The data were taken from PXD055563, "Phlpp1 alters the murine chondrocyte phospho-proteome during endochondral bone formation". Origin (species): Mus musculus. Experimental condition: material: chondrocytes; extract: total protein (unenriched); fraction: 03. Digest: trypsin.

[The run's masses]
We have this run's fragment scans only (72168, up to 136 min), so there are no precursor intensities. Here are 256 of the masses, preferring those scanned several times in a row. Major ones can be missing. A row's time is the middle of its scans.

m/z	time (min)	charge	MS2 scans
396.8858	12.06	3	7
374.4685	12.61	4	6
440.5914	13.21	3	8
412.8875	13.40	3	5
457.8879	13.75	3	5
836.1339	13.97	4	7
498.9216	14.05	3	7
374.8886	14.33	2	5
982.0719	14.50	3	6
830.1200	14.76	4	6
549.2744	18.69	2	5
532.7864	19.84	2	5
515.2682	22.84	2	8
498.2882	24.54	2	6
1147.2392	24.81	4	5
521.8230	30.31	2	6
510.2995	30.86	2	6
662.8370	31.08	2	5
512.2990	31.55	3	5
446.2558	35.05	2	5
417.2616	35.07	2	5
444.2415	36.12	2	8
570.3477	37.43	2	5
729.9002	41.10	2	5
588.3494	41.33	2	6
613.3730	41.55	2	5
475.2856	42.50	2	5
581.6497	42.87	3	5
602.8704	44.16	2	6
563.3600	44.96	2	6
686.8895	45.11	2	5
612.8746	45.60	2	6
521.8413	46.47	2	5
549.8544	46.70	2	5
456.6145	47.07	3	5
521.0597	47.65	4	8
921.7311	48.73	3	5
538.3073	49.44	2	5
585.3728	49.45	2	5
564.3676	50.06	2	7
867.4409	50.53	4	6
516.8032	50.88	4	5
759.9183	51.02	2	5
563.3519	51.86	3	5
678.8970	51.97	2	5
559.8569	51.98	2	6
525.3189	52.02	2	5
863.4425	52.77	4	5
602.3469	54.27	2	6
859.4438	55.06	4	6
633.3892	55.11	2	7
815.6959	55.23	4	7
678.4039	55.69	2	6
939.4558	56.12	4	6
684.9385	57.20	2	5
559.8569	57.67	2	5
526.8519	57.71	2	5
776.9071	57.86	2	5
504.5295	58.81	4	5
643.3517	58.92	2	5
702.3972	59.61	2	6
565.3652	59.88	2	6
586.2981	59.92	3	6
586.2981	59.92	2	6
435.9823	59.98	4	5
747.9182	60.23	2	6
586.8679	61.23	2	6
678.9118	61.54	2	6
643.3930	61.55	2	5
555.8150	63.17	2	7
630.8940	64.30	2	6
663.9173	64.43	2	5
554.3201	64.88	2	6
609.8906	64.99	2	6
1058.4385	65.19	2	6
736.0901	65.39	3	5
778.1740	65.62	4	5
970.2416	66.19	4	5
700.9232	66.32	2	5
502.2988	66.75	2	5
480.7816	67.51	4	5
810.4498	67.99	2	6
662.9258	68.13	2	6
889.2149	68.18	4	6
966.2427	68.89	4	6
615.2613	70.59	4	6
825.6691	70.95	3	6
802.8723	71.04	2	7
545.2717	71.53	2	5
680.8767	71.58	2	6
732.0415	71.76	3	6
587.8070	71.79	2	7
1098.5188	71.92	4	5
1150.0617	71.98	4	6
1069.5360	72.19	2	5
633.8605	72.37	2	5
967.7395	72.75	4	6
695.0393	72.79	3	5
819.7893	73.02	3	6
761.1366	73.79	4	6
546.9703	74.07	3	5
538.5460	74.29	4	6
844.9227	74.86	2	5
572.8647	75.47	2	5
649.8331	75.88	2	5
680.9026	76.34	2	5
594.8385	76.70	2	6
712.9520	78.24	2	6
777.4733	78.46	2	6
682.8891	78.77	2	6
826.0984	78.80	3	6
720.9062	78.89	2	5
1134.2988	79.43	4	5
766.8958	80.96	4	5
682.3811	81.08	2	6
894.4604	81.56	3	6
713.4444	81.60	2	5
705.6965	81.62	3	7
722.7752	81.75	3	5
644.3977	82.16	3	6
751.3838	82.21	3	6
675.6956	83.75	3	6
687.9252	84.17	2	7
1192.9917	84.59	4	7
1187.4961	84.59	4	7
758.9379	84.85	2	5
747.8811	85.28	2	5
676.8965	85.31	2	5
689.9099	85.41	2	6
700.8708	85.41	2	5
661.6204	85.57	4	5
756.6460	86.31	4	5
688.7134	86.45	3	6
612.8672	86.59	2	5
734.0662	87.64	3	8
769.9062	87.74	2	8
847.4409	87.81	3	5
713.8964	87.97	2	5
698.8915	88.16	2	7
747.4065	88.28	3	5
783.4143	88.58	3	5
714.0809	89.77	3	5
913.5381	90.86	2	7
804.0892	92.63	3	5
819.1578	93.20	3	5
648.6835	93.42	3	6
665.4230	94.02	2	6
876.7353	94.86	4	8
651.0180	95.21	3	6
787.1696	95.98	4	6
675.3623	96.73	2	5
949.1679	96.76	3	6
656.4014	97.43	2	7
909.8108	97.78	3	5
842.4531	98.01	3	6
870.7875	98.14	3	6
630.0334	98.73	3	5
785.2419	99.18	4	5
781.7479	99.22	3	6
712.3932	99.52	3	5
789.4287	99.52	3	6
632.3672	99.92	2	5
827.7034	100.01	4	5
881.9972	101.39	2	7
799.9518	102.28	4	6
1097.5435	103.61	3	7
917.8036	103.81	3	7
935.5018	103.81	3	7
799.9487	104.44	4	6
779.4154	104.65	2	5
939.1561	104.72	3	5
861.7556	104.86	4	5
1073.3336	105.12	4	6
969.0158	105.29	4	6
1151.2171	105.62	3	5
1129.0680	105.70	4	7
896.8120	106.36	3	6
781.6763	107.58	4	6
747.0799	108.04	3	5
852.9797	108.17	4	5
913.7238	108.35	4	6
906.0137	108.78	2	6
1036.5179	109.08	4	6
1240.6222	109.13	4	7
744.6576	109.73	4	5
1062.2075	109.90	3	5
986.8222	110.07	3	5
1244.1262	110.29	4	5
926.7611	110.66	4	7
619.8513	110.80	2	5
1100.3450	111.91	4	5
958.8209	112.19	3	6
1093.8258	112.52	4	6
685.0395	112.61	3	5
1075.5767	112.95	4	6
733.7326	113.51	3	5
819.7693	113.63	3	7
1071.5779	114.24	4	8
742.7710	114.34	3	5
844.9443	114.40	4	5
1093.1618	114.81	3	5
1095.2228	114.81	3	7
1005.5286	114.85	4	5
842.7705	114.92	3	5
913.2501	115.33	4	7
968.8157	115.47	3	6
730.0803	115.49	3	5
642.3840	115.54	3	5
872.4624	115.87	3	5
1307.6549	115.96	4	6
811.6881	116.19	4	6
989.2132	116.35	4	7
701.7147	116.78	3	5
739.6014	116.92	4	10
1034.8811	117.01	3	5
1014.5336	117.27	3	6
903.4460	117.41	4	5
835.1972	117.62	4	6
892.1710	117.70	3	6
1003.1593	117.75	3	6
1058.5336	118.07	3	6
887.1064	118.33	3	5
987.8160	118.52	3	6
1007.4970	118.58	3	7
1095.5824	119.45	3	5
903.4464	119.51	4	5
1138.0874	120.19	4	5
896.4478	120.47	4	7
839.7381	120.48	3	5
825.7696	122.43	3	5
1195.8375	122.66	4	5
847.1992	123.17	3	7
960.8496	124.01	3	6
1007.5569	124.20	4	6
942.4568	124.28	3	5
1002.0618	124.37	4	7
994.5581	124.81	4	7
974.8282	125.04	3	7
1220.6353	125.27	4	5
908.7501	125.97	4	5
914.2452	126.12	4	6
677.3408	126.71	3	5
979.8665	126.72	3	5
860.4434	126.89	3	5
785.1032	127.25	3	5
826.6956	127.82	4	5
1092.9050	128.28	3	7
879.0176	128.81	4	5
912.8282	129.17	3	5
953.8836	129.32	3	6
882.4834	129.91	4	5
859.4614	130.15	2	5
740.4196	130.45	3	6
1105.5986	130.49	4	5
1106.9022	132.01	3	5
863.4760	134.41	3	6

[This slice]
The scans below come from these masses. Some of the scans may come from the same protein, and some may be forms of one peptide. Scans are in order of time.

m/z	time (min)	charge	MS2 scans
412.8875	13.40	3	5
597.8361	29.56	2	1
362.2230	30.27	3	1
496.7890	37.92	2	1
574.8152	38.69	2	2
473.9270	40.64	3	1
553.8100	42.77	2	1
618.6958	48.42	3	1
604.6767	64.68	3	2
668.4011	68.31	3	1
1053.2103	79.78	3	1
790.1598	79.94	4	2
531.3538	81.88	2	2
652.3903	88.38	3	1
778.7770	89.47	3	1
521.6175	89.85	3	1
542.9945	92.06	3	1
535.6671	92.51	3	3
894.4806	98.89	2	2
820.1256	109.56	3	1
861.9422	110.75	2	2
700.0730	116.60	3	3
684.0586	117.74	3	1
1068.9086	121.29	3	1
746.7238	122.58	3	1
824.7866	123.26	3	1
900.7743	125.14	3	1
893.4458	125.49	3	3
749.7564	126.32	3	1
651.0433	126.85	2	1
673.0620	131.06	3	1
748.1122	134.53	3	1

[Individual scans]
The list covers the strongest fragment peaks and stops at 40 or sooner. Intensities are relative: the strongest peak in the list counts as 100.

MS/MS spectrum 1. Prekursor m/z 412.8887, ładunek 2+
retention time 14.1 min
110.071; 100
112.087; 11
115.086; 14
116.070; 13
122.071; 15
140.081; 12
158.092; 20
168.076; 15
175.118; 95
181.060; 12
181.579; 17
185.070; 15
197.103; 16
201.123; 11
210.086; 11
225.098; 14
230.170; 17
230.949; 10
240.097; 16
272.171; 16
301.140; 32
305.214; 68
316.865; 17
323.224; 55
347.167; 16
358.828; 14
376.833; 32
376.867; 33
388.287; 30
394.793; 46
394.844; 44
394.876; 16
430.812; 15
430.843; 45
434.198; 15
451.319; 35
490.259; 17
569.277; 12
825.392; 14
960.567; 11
Best candidate: unknown

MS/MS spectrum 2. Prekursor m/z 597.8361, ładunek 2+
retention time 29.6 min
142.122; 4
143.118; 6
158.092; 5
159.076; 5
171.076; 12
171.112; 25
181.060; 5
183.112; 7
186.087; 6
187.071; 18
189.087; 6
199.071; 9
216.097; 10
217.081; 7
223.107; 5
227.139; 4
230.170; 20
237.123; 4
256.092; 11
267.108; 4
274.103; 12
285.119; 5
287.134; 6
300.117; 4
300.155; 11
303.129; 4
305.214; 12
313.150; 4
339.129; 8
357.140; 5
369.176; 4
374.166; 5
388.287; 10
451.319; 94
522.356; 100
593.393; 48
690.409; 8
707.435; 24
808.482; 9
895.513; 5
Best candidate: LGESTNAAK(tmtpro)
P(correct): 0.99
From: Sideroflexin-1 (Sfxn1, Q99JR1)
Peak labels:
143.12 a2
158.09 internal NA-CO
159.08 internal GE-CO
171.08 internal ST-H2O
171.11 b2
186.09 internal NA
187.07 internal GE
189.09 internal ST
199.07 internal ES-H2O
216.10 internal TN
217.08 internal ES
256.09 internal GES-H2O
274.10 internal GES
285.12 internal STN-H2O
287.13 internal TNA
300.16 b3
303.13 internal STN
305.21 intact tag
369.18 b4-H2O
374.17 internal STNA
451.32 y1
522.36 y2
593.39 y3
690.41 y4-NH3
707.44 y4
808.48 y5
895.51 y6

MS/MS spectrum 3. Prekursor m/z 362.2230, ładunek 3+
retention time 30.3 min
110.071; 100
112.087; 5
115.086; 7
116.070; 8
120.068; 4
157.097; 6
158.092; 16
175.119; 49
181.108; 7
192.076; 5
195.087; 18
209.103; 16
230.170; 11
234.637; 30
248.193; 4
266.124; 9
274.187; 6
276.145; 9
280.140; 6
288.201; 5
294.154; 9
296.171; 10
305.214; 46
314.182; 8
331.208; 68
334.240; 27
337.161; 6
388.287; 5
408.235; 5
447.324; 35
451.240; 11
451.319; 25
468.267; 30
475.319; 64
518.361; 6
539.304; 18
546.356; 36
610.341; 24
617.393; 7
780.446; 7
Best candidate: (tmtpro)-GIAAHGVR
P(correct): 0.99
From: Integrator complex subunit 7 (Ints7, Q7TQK1)
Peak labels:
110.07 imm(H)
112.09 imm(R-NH3)
157.10 internal GV
158.09 y1-NH3
175.12 y1
181.11 internal AH-CO
195.09 internal HG
209.10 internal AH
234.64 y4^2+
266.12 internal AHG
274.19 y2
280.14 internal AAH
294.15 internal HGV
305.21 intact tag
314.18 y3-NH3
331.21 y3
334.24 a1
337.16 internal AAHG
447.32 a2
451.24 y4-NH3
468.27 y4
475.32 b2
518.36 a3
539.30 y5
546.36 b3
610.34 y6
617.39 b4

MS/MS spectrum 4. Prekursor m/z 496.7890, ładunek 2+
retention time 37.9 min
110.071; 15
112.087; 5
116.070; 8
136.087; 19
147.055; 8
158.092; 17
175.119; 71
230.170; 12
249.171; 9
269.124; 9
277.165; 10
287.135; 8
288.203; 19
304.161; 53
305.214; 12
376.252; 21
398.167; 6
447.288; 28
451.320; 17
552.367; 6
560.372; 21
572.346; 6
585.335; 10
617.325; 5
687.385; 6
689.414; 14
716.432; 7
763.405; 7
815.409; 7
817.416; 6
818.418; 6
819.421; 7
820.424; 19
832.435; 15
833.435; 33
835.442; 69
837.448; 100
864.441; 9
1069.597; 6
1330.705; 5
Best candidate: (tmtpro)-AALQAQS
P(correct): 0.25
From: Growth hormone-regulated TBC protein 1 (Grtp1, Q9D3N8), if the peptide is right
Peak labels:
287.14 y3-H2O
305.21 intact tag
376.25 b1
447.29 b2
560.37 b3
617.33 y6

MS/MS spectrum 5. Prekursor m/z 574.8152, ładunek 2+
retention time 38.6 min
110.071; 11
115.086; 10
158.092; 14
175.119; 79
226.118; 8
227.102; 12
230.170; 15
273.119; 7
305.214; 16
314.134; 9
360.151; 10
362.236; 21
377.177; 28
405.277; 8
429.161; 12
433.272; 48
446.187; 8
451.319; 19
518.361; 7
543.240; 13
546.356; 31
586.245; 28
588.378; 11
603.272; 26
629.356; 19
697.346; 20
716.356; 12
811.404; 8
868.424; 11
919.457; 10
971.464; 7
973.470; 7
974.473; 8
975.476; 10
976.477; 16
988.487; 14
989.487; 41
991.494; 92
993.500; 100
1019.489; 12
Best candidate: (tmtpro)-QLPESDR
P(correct): 0.98
From: Transmembrane protein 126A (Tmem126a, Q9D8Y1)
Peak labels:
158.09 y1-NH3
175.12 y1
273.12 y2-NH3
305.21 intact tag
314.13 internal PES
360.15 y3-NH3
377.18 y3
405.28 a1
429.16 internal PESD
433.27 b1
518.36 a2
546.36 b2
586.25 y5-NH3
603.27 y5
716.36 y6

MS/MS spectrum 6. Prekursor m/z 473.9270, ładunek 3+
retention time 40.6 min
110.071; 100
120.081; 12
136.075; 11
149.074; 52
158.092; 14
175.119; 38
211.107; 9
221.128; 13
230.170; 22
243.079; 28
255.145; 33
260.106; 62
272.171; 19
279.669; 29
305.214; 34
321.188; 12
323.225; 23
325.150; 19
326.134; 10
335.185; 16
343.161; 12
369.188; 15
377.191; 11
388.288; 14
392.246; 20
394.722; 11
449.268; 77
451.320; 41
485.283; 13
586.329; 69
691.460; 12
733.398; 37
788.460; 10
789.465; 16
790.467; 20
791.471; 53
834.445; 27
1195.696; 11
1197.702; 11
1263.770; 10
Best candidate: (tmtpro)-SGHTFTVNPR
P(correct): 0.99
From: Phostensin (Ppp1r18, Q8BQ30)
Peak labels:
110.07 imm(H)
120.08 imm(F)
158.09 y1-NH3
175.12 y1
255.15 y2-NH3
272.17 y2
305.21 intact tag
335.19 b4-H2O^2+
369.19 y3-NH3
392.25 b1
449.27 b2
485.28 y4
586.33 b3
733.40 y6
834.45 b5

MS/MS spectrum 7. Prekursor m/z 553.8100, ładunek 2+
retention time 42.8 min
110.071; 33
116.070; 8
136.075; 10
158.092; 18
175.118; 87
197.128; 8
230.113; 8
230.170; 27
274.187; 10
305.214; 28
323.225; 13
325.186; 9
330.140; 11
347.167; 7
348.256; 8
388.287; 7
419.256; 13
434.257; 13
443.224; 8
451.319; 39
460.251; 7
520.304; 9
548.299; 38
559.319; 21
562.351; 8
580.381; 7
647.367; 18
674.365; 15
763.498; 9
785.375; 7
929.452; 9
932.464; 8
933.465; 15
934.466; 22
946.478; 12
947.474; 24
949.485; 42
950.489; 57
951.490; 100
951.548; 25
Best candidate: (tmtpro)-NEVLGDR
P(correct): 0.99
From: Phostensin (Ppp1r18, Q8BQ30)
Peak labels:
158.09 y1-NH3
175.12 y1
305.21 intact tag
330.14 y3-NH3
347.17 y3
419.26 b1
443.22 y4-NH3
460.25 y4
520.30 a2
548.30 b2
559.32 y5
647.37 b3

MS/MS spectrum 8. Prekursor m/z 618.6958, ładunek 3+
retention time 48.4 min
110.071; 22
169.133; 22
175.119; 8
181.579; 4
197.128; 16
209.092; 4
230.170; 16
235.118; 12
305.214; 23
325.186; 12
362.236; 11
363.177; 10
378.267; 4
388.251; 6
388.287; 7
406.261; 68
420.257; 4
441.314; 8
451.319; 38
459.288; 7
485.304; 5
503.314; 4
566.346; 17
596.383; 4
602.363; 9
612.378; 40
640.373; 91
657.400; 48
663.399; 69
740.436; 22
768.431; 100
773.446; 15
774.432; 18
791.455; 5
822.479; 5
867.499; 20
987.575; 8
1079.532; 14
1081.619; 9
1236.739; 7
Best candidate: (tmtpro)-TPHQVPVQPDK(tmtpro)
P(correct): 0.99
From: Pre-mRNA cleavage complex 2 protein Pcf11 (Pcf11, G3X9Z4)
Peak labels:
110.07 imm(H)
169.13 internal VP-CO
197.13 internal VP
235.12 internal PH
305.21 intact tag
325.19 internal QVP
363.18 internal PHQ
378.27 a1
406.26 b1
451.32 y1
485.30 b2-H2O
503.31 b2
566.35 y2
612.38 a3
640.37 b3
663.40 y3
740.44 a4
768.43 b4
773.45 y4-H2O
774.43 y4-NH3
791.46 y4
867.50 b5
987.58 y6

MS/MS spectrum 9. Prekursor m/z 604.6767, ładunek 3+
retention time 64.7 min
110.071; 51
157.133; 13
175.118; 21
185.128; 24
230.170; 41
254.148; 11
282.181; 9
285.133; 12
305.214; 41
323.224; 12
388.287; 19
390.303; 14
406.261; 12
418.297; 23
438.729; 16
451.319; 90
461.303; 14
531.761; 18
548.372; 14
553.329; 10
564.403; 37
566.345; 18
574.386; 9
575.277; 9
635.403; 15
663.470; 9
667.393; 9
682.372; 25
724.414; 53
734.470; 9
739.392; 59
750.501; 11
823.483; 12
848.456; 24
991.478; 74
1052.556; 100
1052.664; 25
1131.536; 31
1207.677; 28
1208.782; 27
Best candidate: (tmtpro)-TFEGHDASVLK(tmtpro)
P(correct): 0.99
From: Transducin beta-like protein 3 (Tbl3, Q8C4J7)
Peak labels:
110.07 imm(H)
305.21 intact tag
406.26 b1
438.73 b5^2+
451.32 y1
531.76 b7^2+
553.33 b2
564.40 y2
575.28 b8^2+
663.47 y3
682.37 b3
739.39 b4
750.50 y4
991.48 b6
1131.54 b8-H2O

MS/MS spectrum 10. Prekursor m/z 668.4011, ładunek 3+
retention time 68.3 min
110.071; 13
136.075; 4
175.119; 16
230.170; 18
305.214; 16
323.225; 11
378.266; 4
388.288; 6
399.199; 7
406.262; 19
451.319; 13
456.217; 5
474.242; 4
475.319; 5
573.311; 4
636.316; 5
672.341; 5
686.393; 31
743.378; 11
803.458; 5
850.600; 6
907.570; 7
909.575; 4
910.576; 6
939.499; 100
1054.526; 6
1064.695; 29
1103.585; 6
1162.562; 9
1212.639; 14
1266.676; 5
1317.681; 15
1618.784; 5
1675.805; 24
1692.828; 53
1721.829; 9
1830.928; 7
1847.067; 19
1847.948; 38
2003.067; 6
Best candidate: (tmtpro)-K(tmtpro)LVDPVAAAGGPGSR
P(correct): 0.99
From: CD2 antigen cytoplasmic tail-binding protein 2 (Cd2bp2, Q9CWK3)
Peak labels:
175.12 y1
305.21 intact tag
399.20 y4-NH3
456.22 y5-NH3
672.34 y8
743.38 y9
850.60 b2
939.50 y11
1054.53 y12
1064.70 b4
1266.68 y14

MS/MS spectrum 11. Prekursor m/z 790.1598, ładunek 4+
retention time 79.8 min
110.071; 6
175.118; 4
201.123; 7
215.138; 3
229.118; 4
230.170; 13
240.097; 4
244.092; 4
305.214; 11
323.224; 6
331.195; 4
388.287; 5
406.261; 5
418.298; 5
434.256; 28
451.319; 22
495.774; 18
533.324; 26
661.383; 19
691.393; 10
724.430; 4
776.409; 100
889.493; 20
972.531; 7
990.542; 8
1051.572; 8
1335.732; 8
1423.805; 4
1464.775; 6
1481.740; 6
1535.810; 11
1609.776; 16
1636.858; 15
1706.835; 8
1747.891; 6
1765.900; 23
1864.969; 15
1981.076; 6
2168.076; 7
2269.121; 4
Best candidate: (tmtpro)-EVQDITSSEVETAEQRPTESWK(tmtpro)
P(correct): 0.99
From: Phostensin (Ppp1r18, Q8BQ30)
Peak labels:
201.12 internal DI-CO
215.14 internal IT
229.12 internal DI
244.09 internal QD
305.21 intact tag
406.26 a1
434.26 b1
451.32 y1
533.32 b2
661.38 b3
724.43 y3
776.41 b4
889.49 b5
972.53 b6-H2O
990.54 b6
1051.57 y6
1335.73 y8
1464.78 y9
1535.81 y10
1636.86 y11
1747.89 y12-H2O
1765.90 y12
1864.97 y13
2168.08 y16
2269.12 y17

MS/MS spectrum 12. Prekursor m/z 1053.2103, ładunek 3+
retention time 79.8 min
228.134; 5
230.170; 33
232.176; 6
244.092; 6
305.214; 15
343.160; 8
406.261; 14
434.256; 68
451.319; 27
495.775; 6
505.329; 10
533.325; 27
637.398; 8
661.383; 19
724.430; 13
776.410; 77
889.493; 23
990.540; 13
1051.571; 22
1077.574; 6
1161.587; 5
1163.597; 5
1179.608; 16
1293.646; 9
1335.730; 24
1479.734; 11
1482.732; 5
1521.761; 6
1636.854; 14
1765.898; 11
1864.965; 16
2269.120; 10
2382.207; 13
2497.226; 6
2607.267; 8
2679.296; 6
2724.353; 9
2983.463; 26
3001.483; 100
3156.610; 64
Same neutral mass as scan 11, at another charge and at about the same time. The peaks in common include that scan's y1, y3, y6, y8, y11, y12, y13 and y17.
Best candidate: (tmtpro)-EVQDITSSEVETAEQRPTESWK(tmtpro)
P(correct): 0.99
From: Phostensin (Ppp1r18, Q8BQ30)
Peak labels:
228.13 internal VQ
244.09 internal QD
305.21 intact tag
343.16 internal VQD
406.26 a1
434.26 b1
451.32 y1
505.33 a2
533.33 b2
637.40 y2
661.38 b3
724.43 y3
776.41 b4
889.49 b5
990.54 b6
1051.57 y6
1077.57 b7
1293.65 b9
1335.73 y8
1521.76 b11
1636.85 y11
1765.90 y12
1864.97 y13
2269.12 y17
2382.21 y18
2497.23 y19
2607.27 y20-H2O
2724.35 y21

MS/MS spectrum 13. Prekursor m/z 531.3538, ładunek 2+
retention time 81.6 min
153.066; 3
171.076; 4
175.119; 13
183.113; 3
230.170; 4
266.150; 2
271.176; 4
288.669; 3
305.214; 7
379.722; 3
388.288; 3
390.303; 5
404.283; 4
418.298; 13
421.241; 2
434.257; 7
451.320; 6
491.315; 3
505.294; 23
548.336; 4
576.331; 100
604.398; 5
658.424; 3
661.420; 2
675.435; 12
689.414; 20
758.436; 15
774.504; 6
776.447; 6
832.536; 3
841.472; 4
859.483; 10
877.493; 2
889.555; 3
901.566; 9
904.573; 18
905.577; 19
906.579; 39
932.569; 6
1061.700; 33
Best candidate: (tmtpro)-VSIAVLR
P(correct): 0.90
From: Dual specificity mitogen-activated protein kinase kinase 2 (Map2k2, Q63932)
Peak labels:
175.12 y1
271.18 y2-NH3
305.21 intact tag
404.28 b1
491.32 b2
604.40 b3
658.42 y6
675.44 b4
774.50 b5
1061.70 p

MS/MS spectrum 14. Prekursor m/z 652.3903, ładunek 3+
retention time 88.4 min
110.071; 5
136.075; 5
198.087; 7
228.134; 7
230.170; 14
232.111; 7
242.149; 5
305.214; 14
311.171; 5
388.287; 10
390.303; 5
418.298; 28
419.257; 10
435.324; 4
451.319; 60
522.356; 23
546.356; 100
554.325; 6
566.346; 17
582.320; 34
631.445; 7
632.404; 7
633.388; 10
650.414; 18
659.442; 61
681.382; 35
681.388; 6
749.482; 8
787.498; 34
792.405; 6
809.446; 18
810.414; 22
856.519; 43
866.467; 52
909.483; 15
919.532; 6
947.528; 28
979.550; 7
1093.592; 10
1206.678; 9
Best candidate: (tmtpro)-NYVQGINLVQAK(tmtpro)
P(correct): 0.99
From: Large ribosomal subunit protein bL12m (Mrpl12, Q9DB15)
Peak labels:
136.08 imm(Y)
305.21 intact tag
419.26 b1
451.32 y1
522.36 y2
554.33 a2
582.32 b2
632.40 y3-H2O
633.39 y3-NH3
650.41 y3
681.39 b3
749.48 y4
809.45 b4
866.47 b5
979.55 b6
1093.59 b7
1206.68 b8
Likely co-fragmented peptide: (tmtpro)-LQIQC(cam)VVEDDK(tmtpro), 3+, precursor 652.36. Ions: b2 546.36, y2 566.35, b3 659.44, b4 787.50, y4 810.41, y5 909.48, b5 947.53

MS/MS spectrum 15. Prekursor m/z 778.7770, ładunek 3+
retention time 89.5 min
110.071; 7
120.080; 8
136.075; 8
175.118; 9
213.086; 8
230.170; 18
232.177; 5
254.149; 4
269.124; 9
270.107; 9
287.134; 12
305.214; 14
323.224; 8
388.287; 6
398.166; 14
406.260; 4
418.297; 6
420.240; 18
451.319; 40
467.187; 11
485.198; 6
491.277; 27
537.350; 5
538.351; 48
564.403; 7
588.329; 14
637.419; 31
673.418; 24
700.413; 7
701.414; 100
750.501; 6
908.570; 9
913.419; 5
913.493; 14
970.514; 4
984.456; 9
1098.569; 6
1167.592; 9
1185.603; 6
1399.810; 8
Best candidate: (tmtpro)-DAPLPDGQSLQGTLVSK(tmtpro)
P(correct): 0.99
From: Mediator of RNA polymerase II transcription subunit 1 (Med1, Q925J9)
Peak labels:
213.09 internal PD
269.12 internal QGT-H2O
270.11 internal PDG
287.13 internal QGT
305.21 intact tag
398.17 internal PDGQ
420.24 b1
451.32 y1
485.20 internal PDGQS
491.28 b2
538.35 y2
588.33 b3
637.42 y3
673.42 a4
701.41 b4
750.50 y4
908.57 y6
913.49 b6
970.51 b7
1098.57 b8
1167.59 b9-H2O
1185.60 b9

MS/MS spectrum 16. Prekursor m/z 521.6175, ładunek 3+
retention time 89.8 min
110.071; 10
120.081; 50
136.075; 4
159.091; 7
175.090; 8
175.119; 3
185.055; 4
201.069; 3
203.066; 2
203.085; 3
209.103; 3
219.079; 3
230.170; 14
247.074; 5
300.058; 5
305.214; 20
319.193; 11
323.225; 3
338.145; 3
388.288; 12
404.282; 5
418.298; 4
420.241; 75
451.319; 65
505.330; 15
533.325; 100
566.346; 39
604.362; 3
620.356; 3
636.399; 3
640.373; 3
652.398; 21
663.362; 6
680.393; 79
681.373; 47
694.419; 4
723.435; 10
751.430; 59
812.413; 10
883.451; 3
Best candidate: (tmtpro)-DIFAMDDK(tmtpro)
P(correct): 0.99
From: Succinate--CoA ligase [GDP-forming] subunit beta, mitochondrial (Suclg2, Q9Z2I8)
Peak labels:
120.08 imm(F)
175.09 internal AM-CO
203.09 internal AM
219.08 internal MD-CO
247.07 internal MD
305.21 intact tag
420.24 b1
451.32 y1
505.33 a2
533.33 b2
566.35 y2
652.40 a3
663.36 y3-H2O
680.39 b3
681.37 y3
723.44 a4
751.43 b4
812.41 y4
883.45 y5

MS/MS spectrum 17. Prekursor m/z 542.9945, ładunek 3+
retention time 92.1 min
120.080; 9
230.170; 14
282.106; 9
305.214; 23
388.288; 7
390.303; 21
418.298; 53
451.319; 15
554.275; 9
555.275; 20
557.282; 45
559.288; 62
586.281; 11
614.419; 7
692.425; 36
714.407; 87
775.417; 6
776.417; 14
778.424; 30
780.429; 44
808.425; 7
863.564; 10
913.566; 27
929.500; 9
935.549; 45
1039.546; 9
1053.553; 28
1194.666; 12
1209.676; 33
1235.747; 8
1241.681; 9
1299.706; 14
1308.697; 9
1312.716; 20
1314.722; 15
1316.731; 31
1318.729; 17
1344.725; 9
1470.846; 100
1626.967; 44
Best candidate: (tmtpro)-LPVALDPGSK(tmtpro) plus a sodium ion in place of a proton (+21.982 Da), site not determined
P(correct): 0.40
From: Dolichyl-diphosphooligosaccharide--protein glycosyltransferase subunit 1 (Rpn1, Q91YQ5), if the peptide is right
Peak labels:
305.21 intact tag
390.30 a1
418.30 b1
451.32 y1
614.42 b3
692.43 y4
935.55 b6
1209.68 y9
1626.97 p

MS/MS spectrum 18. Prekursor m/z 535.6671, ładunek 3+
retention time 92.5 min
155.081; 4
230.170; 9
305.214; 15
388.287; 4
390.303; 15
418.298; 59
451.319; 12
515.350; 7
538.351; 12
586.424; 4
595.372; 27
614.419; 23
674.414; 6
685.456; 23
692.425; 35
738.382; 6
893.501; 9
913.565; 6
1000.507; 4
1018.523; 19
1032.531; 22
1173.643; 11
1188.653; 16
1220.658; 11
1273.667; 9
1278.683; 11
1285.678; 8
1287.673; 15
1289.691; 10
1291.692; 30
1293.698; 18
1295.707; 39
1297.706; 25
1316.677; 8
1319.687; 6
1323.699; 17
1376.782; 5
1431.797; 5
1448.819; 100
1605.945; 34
Best candidate: (tmtpro)-LPVALDPGSK(tmtpro)
P(correct): 0.99
From: Dolichyl-diphosphooligosaccharide--protein glycosyltransferase subunit 1 (Rpn1, Q91YQ5)
Peak labels:
305.21 intact tag
390.30 a1
418.30 b1
451.32 y1
515.35 b2
538.35 y2
586.42 a3
595.37 y3
614.42 b3
674.41 y4-H2O
685.46 b4
692.43 y4
913.57 b6

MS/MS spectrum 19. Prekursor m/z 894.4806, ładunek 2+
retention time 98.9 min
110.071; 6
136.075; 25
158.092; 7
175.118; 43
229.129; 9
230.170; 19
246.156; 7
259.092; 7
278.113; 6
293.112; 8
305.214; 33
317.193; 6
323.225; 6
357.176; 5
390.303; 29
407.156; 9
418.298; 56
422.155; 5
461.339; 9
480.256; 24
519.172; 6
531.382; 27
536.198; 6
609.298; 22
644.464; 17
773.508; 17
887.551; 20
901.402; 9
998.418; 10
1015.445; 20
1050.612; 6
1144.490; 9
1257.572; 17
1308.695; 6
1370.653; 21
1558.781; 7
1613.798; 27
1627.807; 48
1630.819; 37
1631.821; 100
Best candidate: (tmtpro)-LLLENYEEYAAR
P(correct): 0.99
From: Ubiquitin-conjugating enzyme E2 S (Ube2s, Q921J4)
Peak labels:
136.08 imm(Y)
158.09 y1-NH3
175.12 y1
229.13 y2-NH3
246.16 y2
259.09 internal EE
278.11 internal NY
293.11 internal YE
305.21 intact tag
317.19 y3
357.18 internal LEN
390.30 a1
407.16 internal ENY
418.30 b1
422.16 internal YEE
480.26 y4
531.38 b2
536.20 internal ENYE
609.30 y5
644.46 b3
773.51 b4
887.55 b5
901.40 y7
998.42 y8-NH3
1015.45 y8
1050.61 b6
1144.49 y9
1257.57 y10
1308.70 b8
1370.65 y11

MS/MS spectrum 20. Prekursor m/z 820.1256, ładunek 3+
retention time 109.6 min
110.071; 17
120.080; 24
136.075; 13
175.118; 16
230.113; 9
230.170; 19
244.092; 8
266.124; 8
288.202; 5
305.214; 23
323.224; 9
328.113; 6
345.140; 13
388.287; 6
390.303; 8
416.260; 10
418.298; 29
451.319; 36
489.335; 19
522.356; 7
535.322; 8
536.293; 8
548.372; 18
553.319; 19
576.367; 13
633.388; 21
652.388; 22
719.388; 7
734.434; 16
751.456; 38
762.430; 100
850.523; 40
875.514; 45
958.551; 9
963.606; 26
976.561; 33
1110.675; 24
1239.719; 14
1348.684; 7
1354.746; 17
Best candidate: (tmtpro)-LASGEITQDEFLVVVHQIR
P(correct): 0.99
From: Pre-mRNA cleavage complex 2 protein Pcf11 (Pcf11, G3X9Z4)
Peak labels:
110.07 imm(H)
120.08 imm(F)
175.12 y1
230.11 internal TQ
244.09 internal QD
266.12 internal HQ
288.20 y2
305.21 intact tag
345.14 internal TQD
390.30 a1
416.26 y3
418.30 b1
489.34 b2
536.29 y4-NH3
548.37 a3
553.32 y4
576.37 b3
633.39 b4
652.39 y5
734.43 y6-NH3
751.46 y6
762.43 b5
850.52 y7
875.51 b6
958.55 b7-H2O
963.61 y8
976.56 b7
1110.68 y9
1239.72 y10
1348.68 b10
1354.75 y11

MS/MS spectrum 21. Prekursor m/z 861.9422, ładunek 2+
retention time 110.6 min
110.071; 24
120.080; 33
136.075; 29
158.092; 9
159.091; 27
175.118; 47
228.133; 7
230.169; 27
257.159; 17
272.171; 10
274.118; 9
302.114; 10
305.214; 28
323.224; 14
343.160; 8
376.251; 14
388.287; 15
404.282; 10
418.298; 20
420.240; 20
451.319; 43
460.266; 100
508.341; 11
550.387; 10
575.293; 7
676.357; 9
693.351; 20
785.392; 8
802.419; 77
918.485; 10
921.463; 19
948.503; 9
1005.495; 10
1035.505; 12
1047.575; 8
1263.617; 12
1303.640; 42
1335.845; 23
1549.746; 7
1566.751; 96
Best candidate: (tmtpro)-DSWLDNIDWVR
P(correct): 0.99
From: CD2 antigen cytoplasmic tail-binding protein 2 (Cd2bp2, Q9CWK3)
Peak labels:
158.09 y1-NH3
159.09 imm(W)
175.12 y1
228.13 internal NI
257.16 y2-NH3
274.12 internal SW
302.11 internal DW
305.21 intact tag
343.16 internal LDN
420.24 b1
460.27 y3
575.29 y4
693.35 b3
785.39 y6-NH3
802.42 y6
921.46 b5
1035.51 b6
1263.62 b8
1303.64 y10

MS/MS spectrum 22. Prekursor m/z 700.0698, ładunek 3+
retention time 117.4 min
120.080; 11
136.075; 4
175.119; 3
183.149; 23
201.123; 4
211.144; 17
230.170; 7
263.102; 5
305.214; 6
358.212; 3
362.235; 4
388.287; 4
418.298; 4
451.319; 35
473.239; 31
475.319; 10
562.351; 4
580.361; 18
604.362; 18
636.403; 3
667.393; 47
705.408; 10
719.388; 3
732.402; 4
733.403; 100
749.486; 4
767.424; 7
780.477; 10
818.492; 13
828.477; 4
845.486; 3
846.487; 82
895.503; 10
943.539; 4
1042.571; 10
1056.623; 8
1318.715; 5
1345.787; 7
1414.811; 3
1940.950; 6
Best candidate: (tmtpro)-GLEEIPIFDISEK(tmtpro)
P(correct): 0.99
From: Telomere-associated protein RIF1 (Rif1, Q6PR54)
Peak labels:
120.08 imm(F)
183.15 internal IP-CO
201.12 internal IS
211.14 internal IP
263.10 internal FD
305.21 intact tag
358.21 internal PIF
362.24 b1
451.32 y1
473.24 internal PIFD
475.32 b2
562.35 y2-H2O
580.36 y2
604.36 b3
667.39 y3
705.41 a4
733.40 b4
780.48 y4
818.49 a5
828.48 b5-H2O
846.49 b5
895.50 y5
943.54 b6
1042.57 y6
1056.62 b7
1318.72 b9

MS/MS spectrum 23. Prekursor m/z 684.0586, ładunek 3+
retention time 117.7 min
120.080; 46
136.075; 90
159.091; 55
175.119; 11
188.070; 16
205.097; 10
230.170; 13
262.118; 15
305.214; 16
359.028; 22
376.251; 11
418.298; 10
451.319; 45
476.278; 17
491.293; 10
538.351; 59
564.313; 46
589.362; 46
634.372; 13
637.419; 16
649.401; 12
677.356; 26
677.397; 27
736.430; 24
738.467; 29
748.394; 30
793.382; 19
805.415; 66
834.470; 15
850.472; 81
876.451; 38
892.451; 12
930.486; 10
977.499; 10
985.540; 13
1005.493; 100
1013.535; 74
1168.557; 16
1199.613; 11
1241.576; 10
Best candidate: (tmtpro)-GNIFNYWITVSK(tmtpro)
P(correct): 0.99
From: Transmembrane protein 126A (Tmem126a, Q9D8Y1)
Peak labels:
120.08 imm(F)
136.08 imm(Y)
159.09 imm(W)
262.12 internal FN
305.21 intact tag
451.32 y1
476.28 b2
538.35 y2
589.36 b3
637.42 y3
736.43 b4
738.47 y4
850.47 b5
985.54 a6
1013.54 b6
1199.61 b7

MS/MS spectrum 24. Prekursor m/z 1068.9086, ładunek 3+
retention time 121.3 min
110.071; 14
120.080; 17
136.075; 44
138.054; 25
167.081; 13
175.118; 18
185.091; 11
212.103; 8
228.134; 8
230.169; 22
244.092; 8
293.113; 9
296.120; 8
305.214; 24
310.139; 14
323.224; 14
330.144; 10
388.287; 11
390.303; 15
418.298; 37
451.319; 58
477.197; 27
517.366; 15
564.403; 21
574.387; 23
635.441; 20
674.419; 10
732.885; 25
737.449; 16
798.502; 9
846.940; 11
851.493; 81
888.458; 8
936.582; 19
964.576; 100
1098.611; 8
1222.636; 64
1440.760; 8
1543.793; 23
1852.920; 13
Best candidate: (tmtpro)-IVGYNLPSYEYLYNLGDQYALK(tmtpro)
P(correct): 0.99
From: Dolichyl-diphosphooligosaccharide--protein glycosyltransferase subunit 1 (Rpn1, Q91YQ5)
Peak labels:
136.08 imm(Y)
167.08 internal PS-H2O
185.09 internal PS
228.13 internal NL
244.09 internal DQ
293.11 internal YE
305.21 intact tag
390.30 a1
418.30 b1
451.32 y1
477.20 internal PSYE
517.37 b2
564.40 y2
574.39 b3
635.44 y3
737.45 b4
798.50 y4
851.49 b5
936.58 a6
964.58 b6
1098.61 y7
1440.76 b10

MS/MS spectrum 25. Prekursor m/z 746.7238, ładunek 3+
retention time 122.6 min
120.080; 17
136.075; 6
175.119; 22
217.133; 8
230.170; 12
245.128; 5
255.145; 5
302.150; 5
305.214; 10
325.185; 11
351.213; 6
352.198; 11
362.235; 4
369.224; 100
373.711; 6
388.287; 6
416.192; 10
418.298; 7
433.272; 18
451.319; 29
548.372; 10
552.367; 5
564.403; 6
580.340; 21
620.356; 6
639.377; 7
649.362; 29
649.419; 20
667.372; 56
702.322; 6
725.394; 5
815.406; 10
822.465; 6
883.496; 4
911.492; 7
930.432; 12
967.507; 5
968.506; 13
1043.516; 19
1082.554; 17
Best candidate: (tmtpro)-GAFSPFGNIIDLSMDPPR
P(correct): 0.99
From: Negative elongation factor E (Nelfe, P19426)
Peak labels:
120.08 imm(F)
175.12 y1
217.13 internal PF-CO
245.13 internal PF
255.15 y2-NH3
302.15 internal PFG
305.21 intact tag
351.21 y3-H2O
352.20 y3-NH3
362.24 b1
369.22 y3
416.19 internal PFGN
433.27 b2
580.34 b3
639.38 a4
649.36 b4-H2O
667.37 b4
702.32 y6
815.41 y7
883.50 a6
911.49 b6
930.43 y8
968.51 b7
1043.52 y9
1082.55 b8

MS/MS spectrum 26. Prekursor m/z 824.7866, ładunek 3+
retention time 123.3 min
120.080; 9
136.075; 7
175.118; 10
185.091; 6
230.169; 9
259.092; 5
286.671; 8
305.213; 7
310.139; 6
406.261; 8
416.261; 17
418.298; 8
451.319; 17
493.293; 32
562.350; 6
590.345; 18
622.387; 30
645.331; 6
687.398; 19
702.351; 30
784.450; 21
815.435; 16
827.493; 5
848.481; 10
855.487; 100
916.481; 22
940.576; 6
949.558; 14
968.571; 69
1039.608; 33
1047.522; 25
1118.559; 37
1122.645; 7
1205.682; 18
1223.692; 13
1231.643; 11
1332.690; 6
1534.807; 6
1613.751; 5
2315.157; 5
Best candidate: (tmtpro)-TSPPPAIATTIAMTLGNDLQR
P(correct): 0.99
From: Integrator complex subunit 7 (Ints7, Q7TQK1)
Peak labels:
175.12 y1
185.09 internal SP
305.21 intact tag
406.26 b1
416.26 y3
493.29 b2
562.35 a3
590.35 b3
645.33 y5
687.40 b4
702.35 y6
784.45 b5
815.44 y7
827.49 a6
855.49 b6
916.48 y8
940.58 a7
968.57 b7
1039.61 b8
1047.52 y9
1118.56 y10
1122.65 b9-H2O
1223.69 b10-H2O
1231.64 y11
1332.69 y12

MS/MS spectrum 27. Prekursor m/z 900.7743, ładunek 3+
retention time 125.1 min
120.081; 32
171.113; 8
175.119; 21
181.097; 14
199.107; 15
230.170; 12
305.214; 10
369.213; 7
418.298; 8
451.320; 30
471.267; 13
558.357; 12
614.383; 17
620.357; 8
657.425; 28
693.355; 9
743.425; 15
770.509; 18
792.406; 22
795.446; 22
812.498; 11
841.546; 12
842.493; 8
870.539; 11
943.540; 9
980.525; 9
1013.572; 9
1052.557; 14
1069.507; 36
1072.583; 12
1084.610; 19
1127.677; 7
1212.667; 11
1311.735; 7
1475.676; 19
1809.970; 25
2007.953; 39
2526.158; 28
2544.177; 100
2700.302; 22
Best candidate: (tmtpro)-LC(cam)DFGVSGQLIDSMANSFVGTR + a sodium ion in place of a proton (+21.982 Da) (site open)
P(correct): 0.40
From: Dual specificity mitogen-activated protein kinase kinase 2 (Map2k2, Q63932) (or a close relative), if the peptide is right
Peak labels:
120.08 imm(F)
175.12 y1
305.21 intact tag
418.30 b1
693.36 b3
1069.51 y10
2007.95 y19
2700.30 p

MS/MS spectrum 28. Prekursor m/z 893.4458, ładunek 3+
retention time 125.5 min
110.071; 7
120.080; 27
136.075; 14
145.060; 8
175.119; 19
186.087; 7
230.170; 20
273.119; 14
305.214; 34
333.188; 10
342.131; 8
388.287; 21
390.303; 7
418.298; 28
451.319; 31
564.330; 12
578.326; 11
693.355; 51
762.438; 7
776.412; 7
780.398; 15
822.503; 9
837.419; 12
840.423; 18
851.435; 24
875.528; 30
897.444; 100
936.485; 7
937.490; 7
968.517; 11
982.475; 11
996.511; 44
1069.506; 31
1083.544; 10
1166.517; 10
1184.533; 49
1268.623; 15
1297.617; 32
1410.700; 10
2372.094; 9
Best candidate: (tmtpro)-LC(cam)DFGVSGQLIDSMANSFVGTR
P(correct): 0.99
From: Dual specificity mitogen-activated protein kinase kinase 2 (Map2k2, Q63932) (or a close relative)
Peak labels:
120.08 imm(F)
145.06 internal SG
175.12 y1
186.09 internal GQ
273.12 internal SGQ
305.21 intact tag
333.19 y3
390.30 a1
418.30 b1
578.33 b2
693.36 b3
780.40 y7
840.42 b4
851.44 y8
897.44 b5
968.52 a6
982.48 y9
996.51 b6
1069.51 y10
1083.54 b7
1166.52 y11-H2O
1184.53 y11
1268.62 b9
1297.62 y12
1410.70 y13

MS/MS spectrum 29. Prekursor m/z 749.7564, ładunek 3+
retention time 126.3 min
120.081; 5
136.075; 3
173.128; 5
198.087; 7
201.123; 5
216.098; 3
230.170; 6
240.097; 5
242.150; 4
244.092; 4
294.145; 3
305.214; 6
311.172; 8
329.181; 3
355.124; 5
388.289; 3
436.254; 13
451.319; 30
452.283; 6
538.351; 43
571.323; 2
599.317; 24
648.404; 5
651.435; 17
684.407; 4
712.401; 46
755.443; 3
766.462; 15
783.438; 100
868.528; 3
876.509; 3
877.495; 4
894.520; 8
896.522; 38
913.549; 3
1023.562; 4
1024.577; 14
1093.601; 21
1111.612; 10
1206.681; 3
Best candidate: (tmtpro)-MYLALQSLEQDLSK(tmtpro)
P(correct): 0.99
From: Mediator of RNA polymerase II transcription subunit 1 (Med1, Q925J9)
Peak labels:
136.08 imm(Y)
173.13 internal SL-CO
198.09 internal QS-H2O
201.12 internal SL
216.10 internal QS
242.15 internal LQ
244.09 internal QD
305.21 intact tag
311.17 internal LQS-H2O
329.18 internal LQS
436.25 b1
451.32 y1
538.35 y2
571.32 a2
599.32 b2
651.44 y3
684.41 a3
712.40 b3
755.44 a4
766.46 y4
783.44 b4
868.53 a5
876.51 y5-H2O
877.50 y5-NH3
894.52 y5
896.52 b5
1023.56 y6
1024.58 b6
1093.60 b7-H2O
1111.61 b7
1206.68 b8-H2O

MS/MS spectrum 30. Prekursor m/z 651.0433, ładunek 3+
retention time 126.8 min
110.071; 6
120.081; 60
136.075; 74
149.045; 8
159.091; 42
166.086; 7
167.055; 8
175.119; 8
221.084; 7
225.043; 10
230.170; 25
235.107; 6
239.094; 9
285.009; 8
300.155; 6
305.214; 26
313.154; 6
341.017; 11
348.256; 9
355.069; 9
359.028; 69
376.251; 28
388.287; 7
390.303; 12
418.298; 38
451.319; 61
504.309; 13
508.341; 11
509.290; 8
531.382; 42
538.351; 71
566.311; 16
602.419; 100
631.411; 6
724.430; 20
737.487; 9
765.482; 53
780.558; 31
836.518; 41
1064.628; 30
Best candidate: (tmtpro)-LLAYALDYWSK(tmtpro)
P(correct): 0.99
From: Pantothenate kinase 2, mitochondrial (Pank2, Q7M753) (or a close relative)
Peak labels:
136.08 imm(Y)
159.09 imm(W)
235.11 internal AY
300.16 internal ALD
305.21 intact tag
390.30 a1
418.30 b1
451.32 y1
531.38 b2
538.35 y2
602.42 b3
724.43 y3
737.49 a4
765.48 b4
836.52 b5
1064.63 b7

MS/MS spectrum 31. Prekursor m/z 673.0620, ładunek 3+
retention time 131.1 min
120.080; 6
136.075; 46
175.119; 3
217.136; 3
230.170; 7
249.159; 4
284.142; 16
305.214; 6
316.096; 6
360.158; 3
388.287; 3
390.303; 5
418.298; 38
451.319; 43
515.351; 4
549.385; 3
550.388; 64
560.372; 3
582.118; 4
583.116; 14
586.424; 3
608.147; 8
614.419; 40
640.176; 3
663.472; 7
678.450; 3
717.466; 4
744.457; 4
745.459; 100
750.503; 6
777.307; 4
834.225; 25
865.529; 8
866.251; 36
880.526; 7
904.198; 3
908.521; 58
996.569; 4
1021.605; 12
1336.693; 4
Best candidate: (tmtpro)-LPVMYLMDSIVK(tmtpro)
P(correct): 0.99
From: Pre-mRNA cleavage complex 2 protein Pcf11 (Pcf11, G3X9Z4)
Peak labels:
136.08 imm(Y)
305.21 intact tag
360.16 internal LMD
390.30 a1
418.30 b1
451.32 y1
515.35 b2
550.39 y2
586.42 a3
614.42 b3
663.47 y3
717.47 a4
745.46 b4
750.50 y4
865.53 y5
880.53 a5
908.52 b5
996.57 y6
1021.61 b6
1336.69 b9-H2O

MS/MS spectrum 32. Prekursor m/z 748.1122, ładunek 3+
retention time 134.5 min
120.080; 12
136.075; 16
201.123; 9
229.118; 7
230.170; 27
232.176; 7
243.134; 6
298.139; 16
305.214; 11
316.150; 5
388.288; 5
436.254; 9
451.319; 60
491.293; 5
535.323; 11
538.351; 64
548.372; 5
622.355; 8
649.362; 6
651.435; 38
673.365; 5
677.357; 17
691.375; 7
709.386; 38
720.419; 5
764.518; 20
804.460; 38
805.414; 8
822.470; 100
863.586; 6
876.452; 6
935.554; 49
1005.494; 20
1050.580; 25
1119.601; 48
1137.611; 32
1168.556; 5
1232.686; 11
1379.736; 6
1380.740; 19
Best candidate: (tmtpro)-MVSSIIDSLEVILSK(tmtpro)
P(correct): 0.99
From: Telomere-associated protein RIF1 (Rif1, Q6PR54)
Peak labels:
201.12 internal SI
229.12 internal ID
243.13 internal LE
298.14 internal IDS-H2O
305.21 intact tag
316.15 internal IDS
436.25 b1
451.32 y1
535.32 b2
538.35 y2
622.36 b3
651.44 y3
691.38 b4-H2O
709.39 b4
764.52 y4
804.46 b5-H2O
822.47 b5
863.59 y5
935.55 b6
1050.58 b7
1119.60 b8-H2O
1137.61 b8
1232.69 b9-H2O
1379.74 b10

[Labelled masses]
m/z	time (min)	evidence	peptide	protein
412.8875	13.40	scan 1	unknown	-
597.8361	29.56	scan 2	LGESTNAAK(tmtpro)	Sfxn1
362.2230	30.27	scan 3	(tmtpro)-GIAAHGVR	Ints7
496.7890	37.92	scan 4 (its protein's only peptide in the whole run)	(tmtpro)-AALQAQS (only a guess)	Grtp1, if the peptide is right (rests on one peptide)
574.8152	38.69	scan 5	(tmtpro)-QLPESDR	Tmem126a
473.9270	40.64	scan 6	(tmtpro)-SGHTFTVNPR	Ppp1r18
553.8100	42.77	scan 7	(tmtpro)-NEVLGDR	Ppp1r18
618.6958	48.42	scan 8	(tmtpro)-TPHQVPVQPDK(tmtpro)	Pcf11
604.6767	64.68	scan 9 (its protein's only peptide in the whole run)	(tmtpro)-TFEGHDASVLK(tmtpro)	Tbl3 (rests on one peptide)
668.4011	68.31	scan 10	(tmtpro)-K(tmtpro)LVDPVAAAGGPGSR	Cd2bp2
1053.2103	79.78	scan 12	(tmtpro)-EVQDITSSEVETAEQRPTESWK(tmtpro)	Ppp1r18
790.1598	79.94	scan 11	(tmtpro)-EVQDITSSEVETAEQRPTESWK(tmtpro)	Ppp1r18
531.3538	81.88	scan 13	(tmtpro)-VSIAVLR	Map2k2
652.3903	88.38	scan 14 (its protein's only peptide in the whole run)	(tmtpro)-NYVQGINLVQAK(tmtpro)	Mrpl12 (rests on one peptide)
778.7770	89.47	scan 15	(tmtpro)-DAPLPDGQSLQGTLVSK(tmtpro)	Med1
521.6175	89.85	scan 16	(tmtpro)-DIFAMDDK(tmtpro)	Suclg2
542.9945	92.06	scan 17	(tmtpro)-LPVALDPGSK(tmtpro) and a sodium ion in place of a proton (+21.982 Da), position not fixed by the fragments (only a guess)	Rpn1, if the peptide is right
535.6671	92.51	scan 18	(tmtpro)-LPVALDPGSK(tmtpro)	Rpn1
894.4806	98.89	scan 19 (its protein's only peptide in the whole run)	(tmtpro)-LLLENYEEYAAR	Ube2s (rests on one peptide)
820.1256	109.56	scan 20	(tmtpro)-LASGEITQDEFLVVVHQIR	Pcf11
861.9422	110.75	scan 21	(tmtpro)-DSWLDNIDWVR	Cd2bp2
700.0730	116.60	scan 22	(tmtpro)-GLEEIPIFDISEK(tmtpro)	Rif1
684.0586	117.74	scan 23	(tmtpro)-GNIFNYWITVSK(tmtpro)	Tmem126a
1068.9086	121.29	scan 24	(tmtpro)-IVGYNLPSYEYLYNLGDQYALK(tmtpro)	Rpn1
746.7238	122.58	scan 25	(tmtpro)-GAFSPFGNIIDLSMDPPR	Nelfe
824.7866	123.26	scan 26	(tmtpro)-TSPPPAIATTIAMTLGNDLQR	Ints7
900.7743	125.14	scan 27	(tmtpro)-LC(cam)DFGVSGQLIDSMANSFVGTR and a sodium ion in place of a proton (+21.982 Da), position not fixed by the fragments (only a guess)	Map2k2 (or a close relative), if the peptide is right
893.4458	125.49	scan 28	(tmtpro)-LC(cam)DFGVSGQLIDSMANSFVGTR	Map2k2 (or a close relative)
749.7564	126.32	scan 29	(tmtpro)-MYLALQSLEQDLSK(tmtpro)	Med1
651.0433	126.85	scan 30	(tmtpro)-LLAYALDYWSK(tmtpro)	Pank2 (or a close relative)
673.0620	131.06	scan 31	(tmtpro)-LPVMYLMDSIVK(tmtpro)	Pcf11
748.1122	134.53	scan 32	(tmtpro)-MVSSIIDSLEVILSK(tmtpro)	Rif1

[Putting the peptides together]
- Scans 3 and 26: 2 peptides of Integrator complex subunit 7 (Ints7, Q7TQK1). These scans cover residues 358-365 and 643-663 of its 966 residues.
- Scans 5 and 23: 2 peptides of Transmembrane protein 126A (Tmem126a, Q9D8Y1). These scans cover residues 24-30 and 143-154 of its 196 residues.
- Scans 6, 7, 11 and 12: 3 peptides of Phostensin (Ppp1r18, Q8BQ30). These scans cover residues 107-113, 293-314 and 448-457 of its 594 residues.
- Scans 8, 20 and 31: 3 peptides of Pre-mRNA cleavage complex 2 protein Pcf11 (Pcf11, G3X9Z4). These scans cover residues 71-82, 268-278 and 672-690 of its 1553 residues.
- Scans 10 and 21: 2 peptides of CD2 antigen cytoplasmic tail-binding protein 2 (Cd2bp2, Q9CWK3). These scans cover residues 26-40 and 116-126 of its 342 residues.
- Scans 13 and 28: 2 peptides of Dual specificity mitogen-activated protein kinase kinase 2 (Map2k2, Q63932). These scans cover residues 173-179 and 210-231 of its 401 residues. 1 of the peptides could also come from a close relative. Scan 27 may belong here too.
- Scans 15 and 29: 2 peptides of Mediator of RNA polymerase II transcription subunit 1 (Med1, Q925J9). These scans cover residues 173-186 and 379-395 of its 1575 residues.
- Scans 18 and 24: 2 peptides of Dolichyl-diphosphooligosaccharide--protein glycosyltransferase subunit 1 (Rpn1, Q91YQ5). These scans cover residues 118-127 and 332-353 of its 608 residues. Scan 17 may belong here too.
- Scans 22 and 32: 2 peptides of Telomere-associated protein RIF1 (Rif1, Q6PR54). These scans cover residues 136-150 and 2318-2330 of its 2419 residues.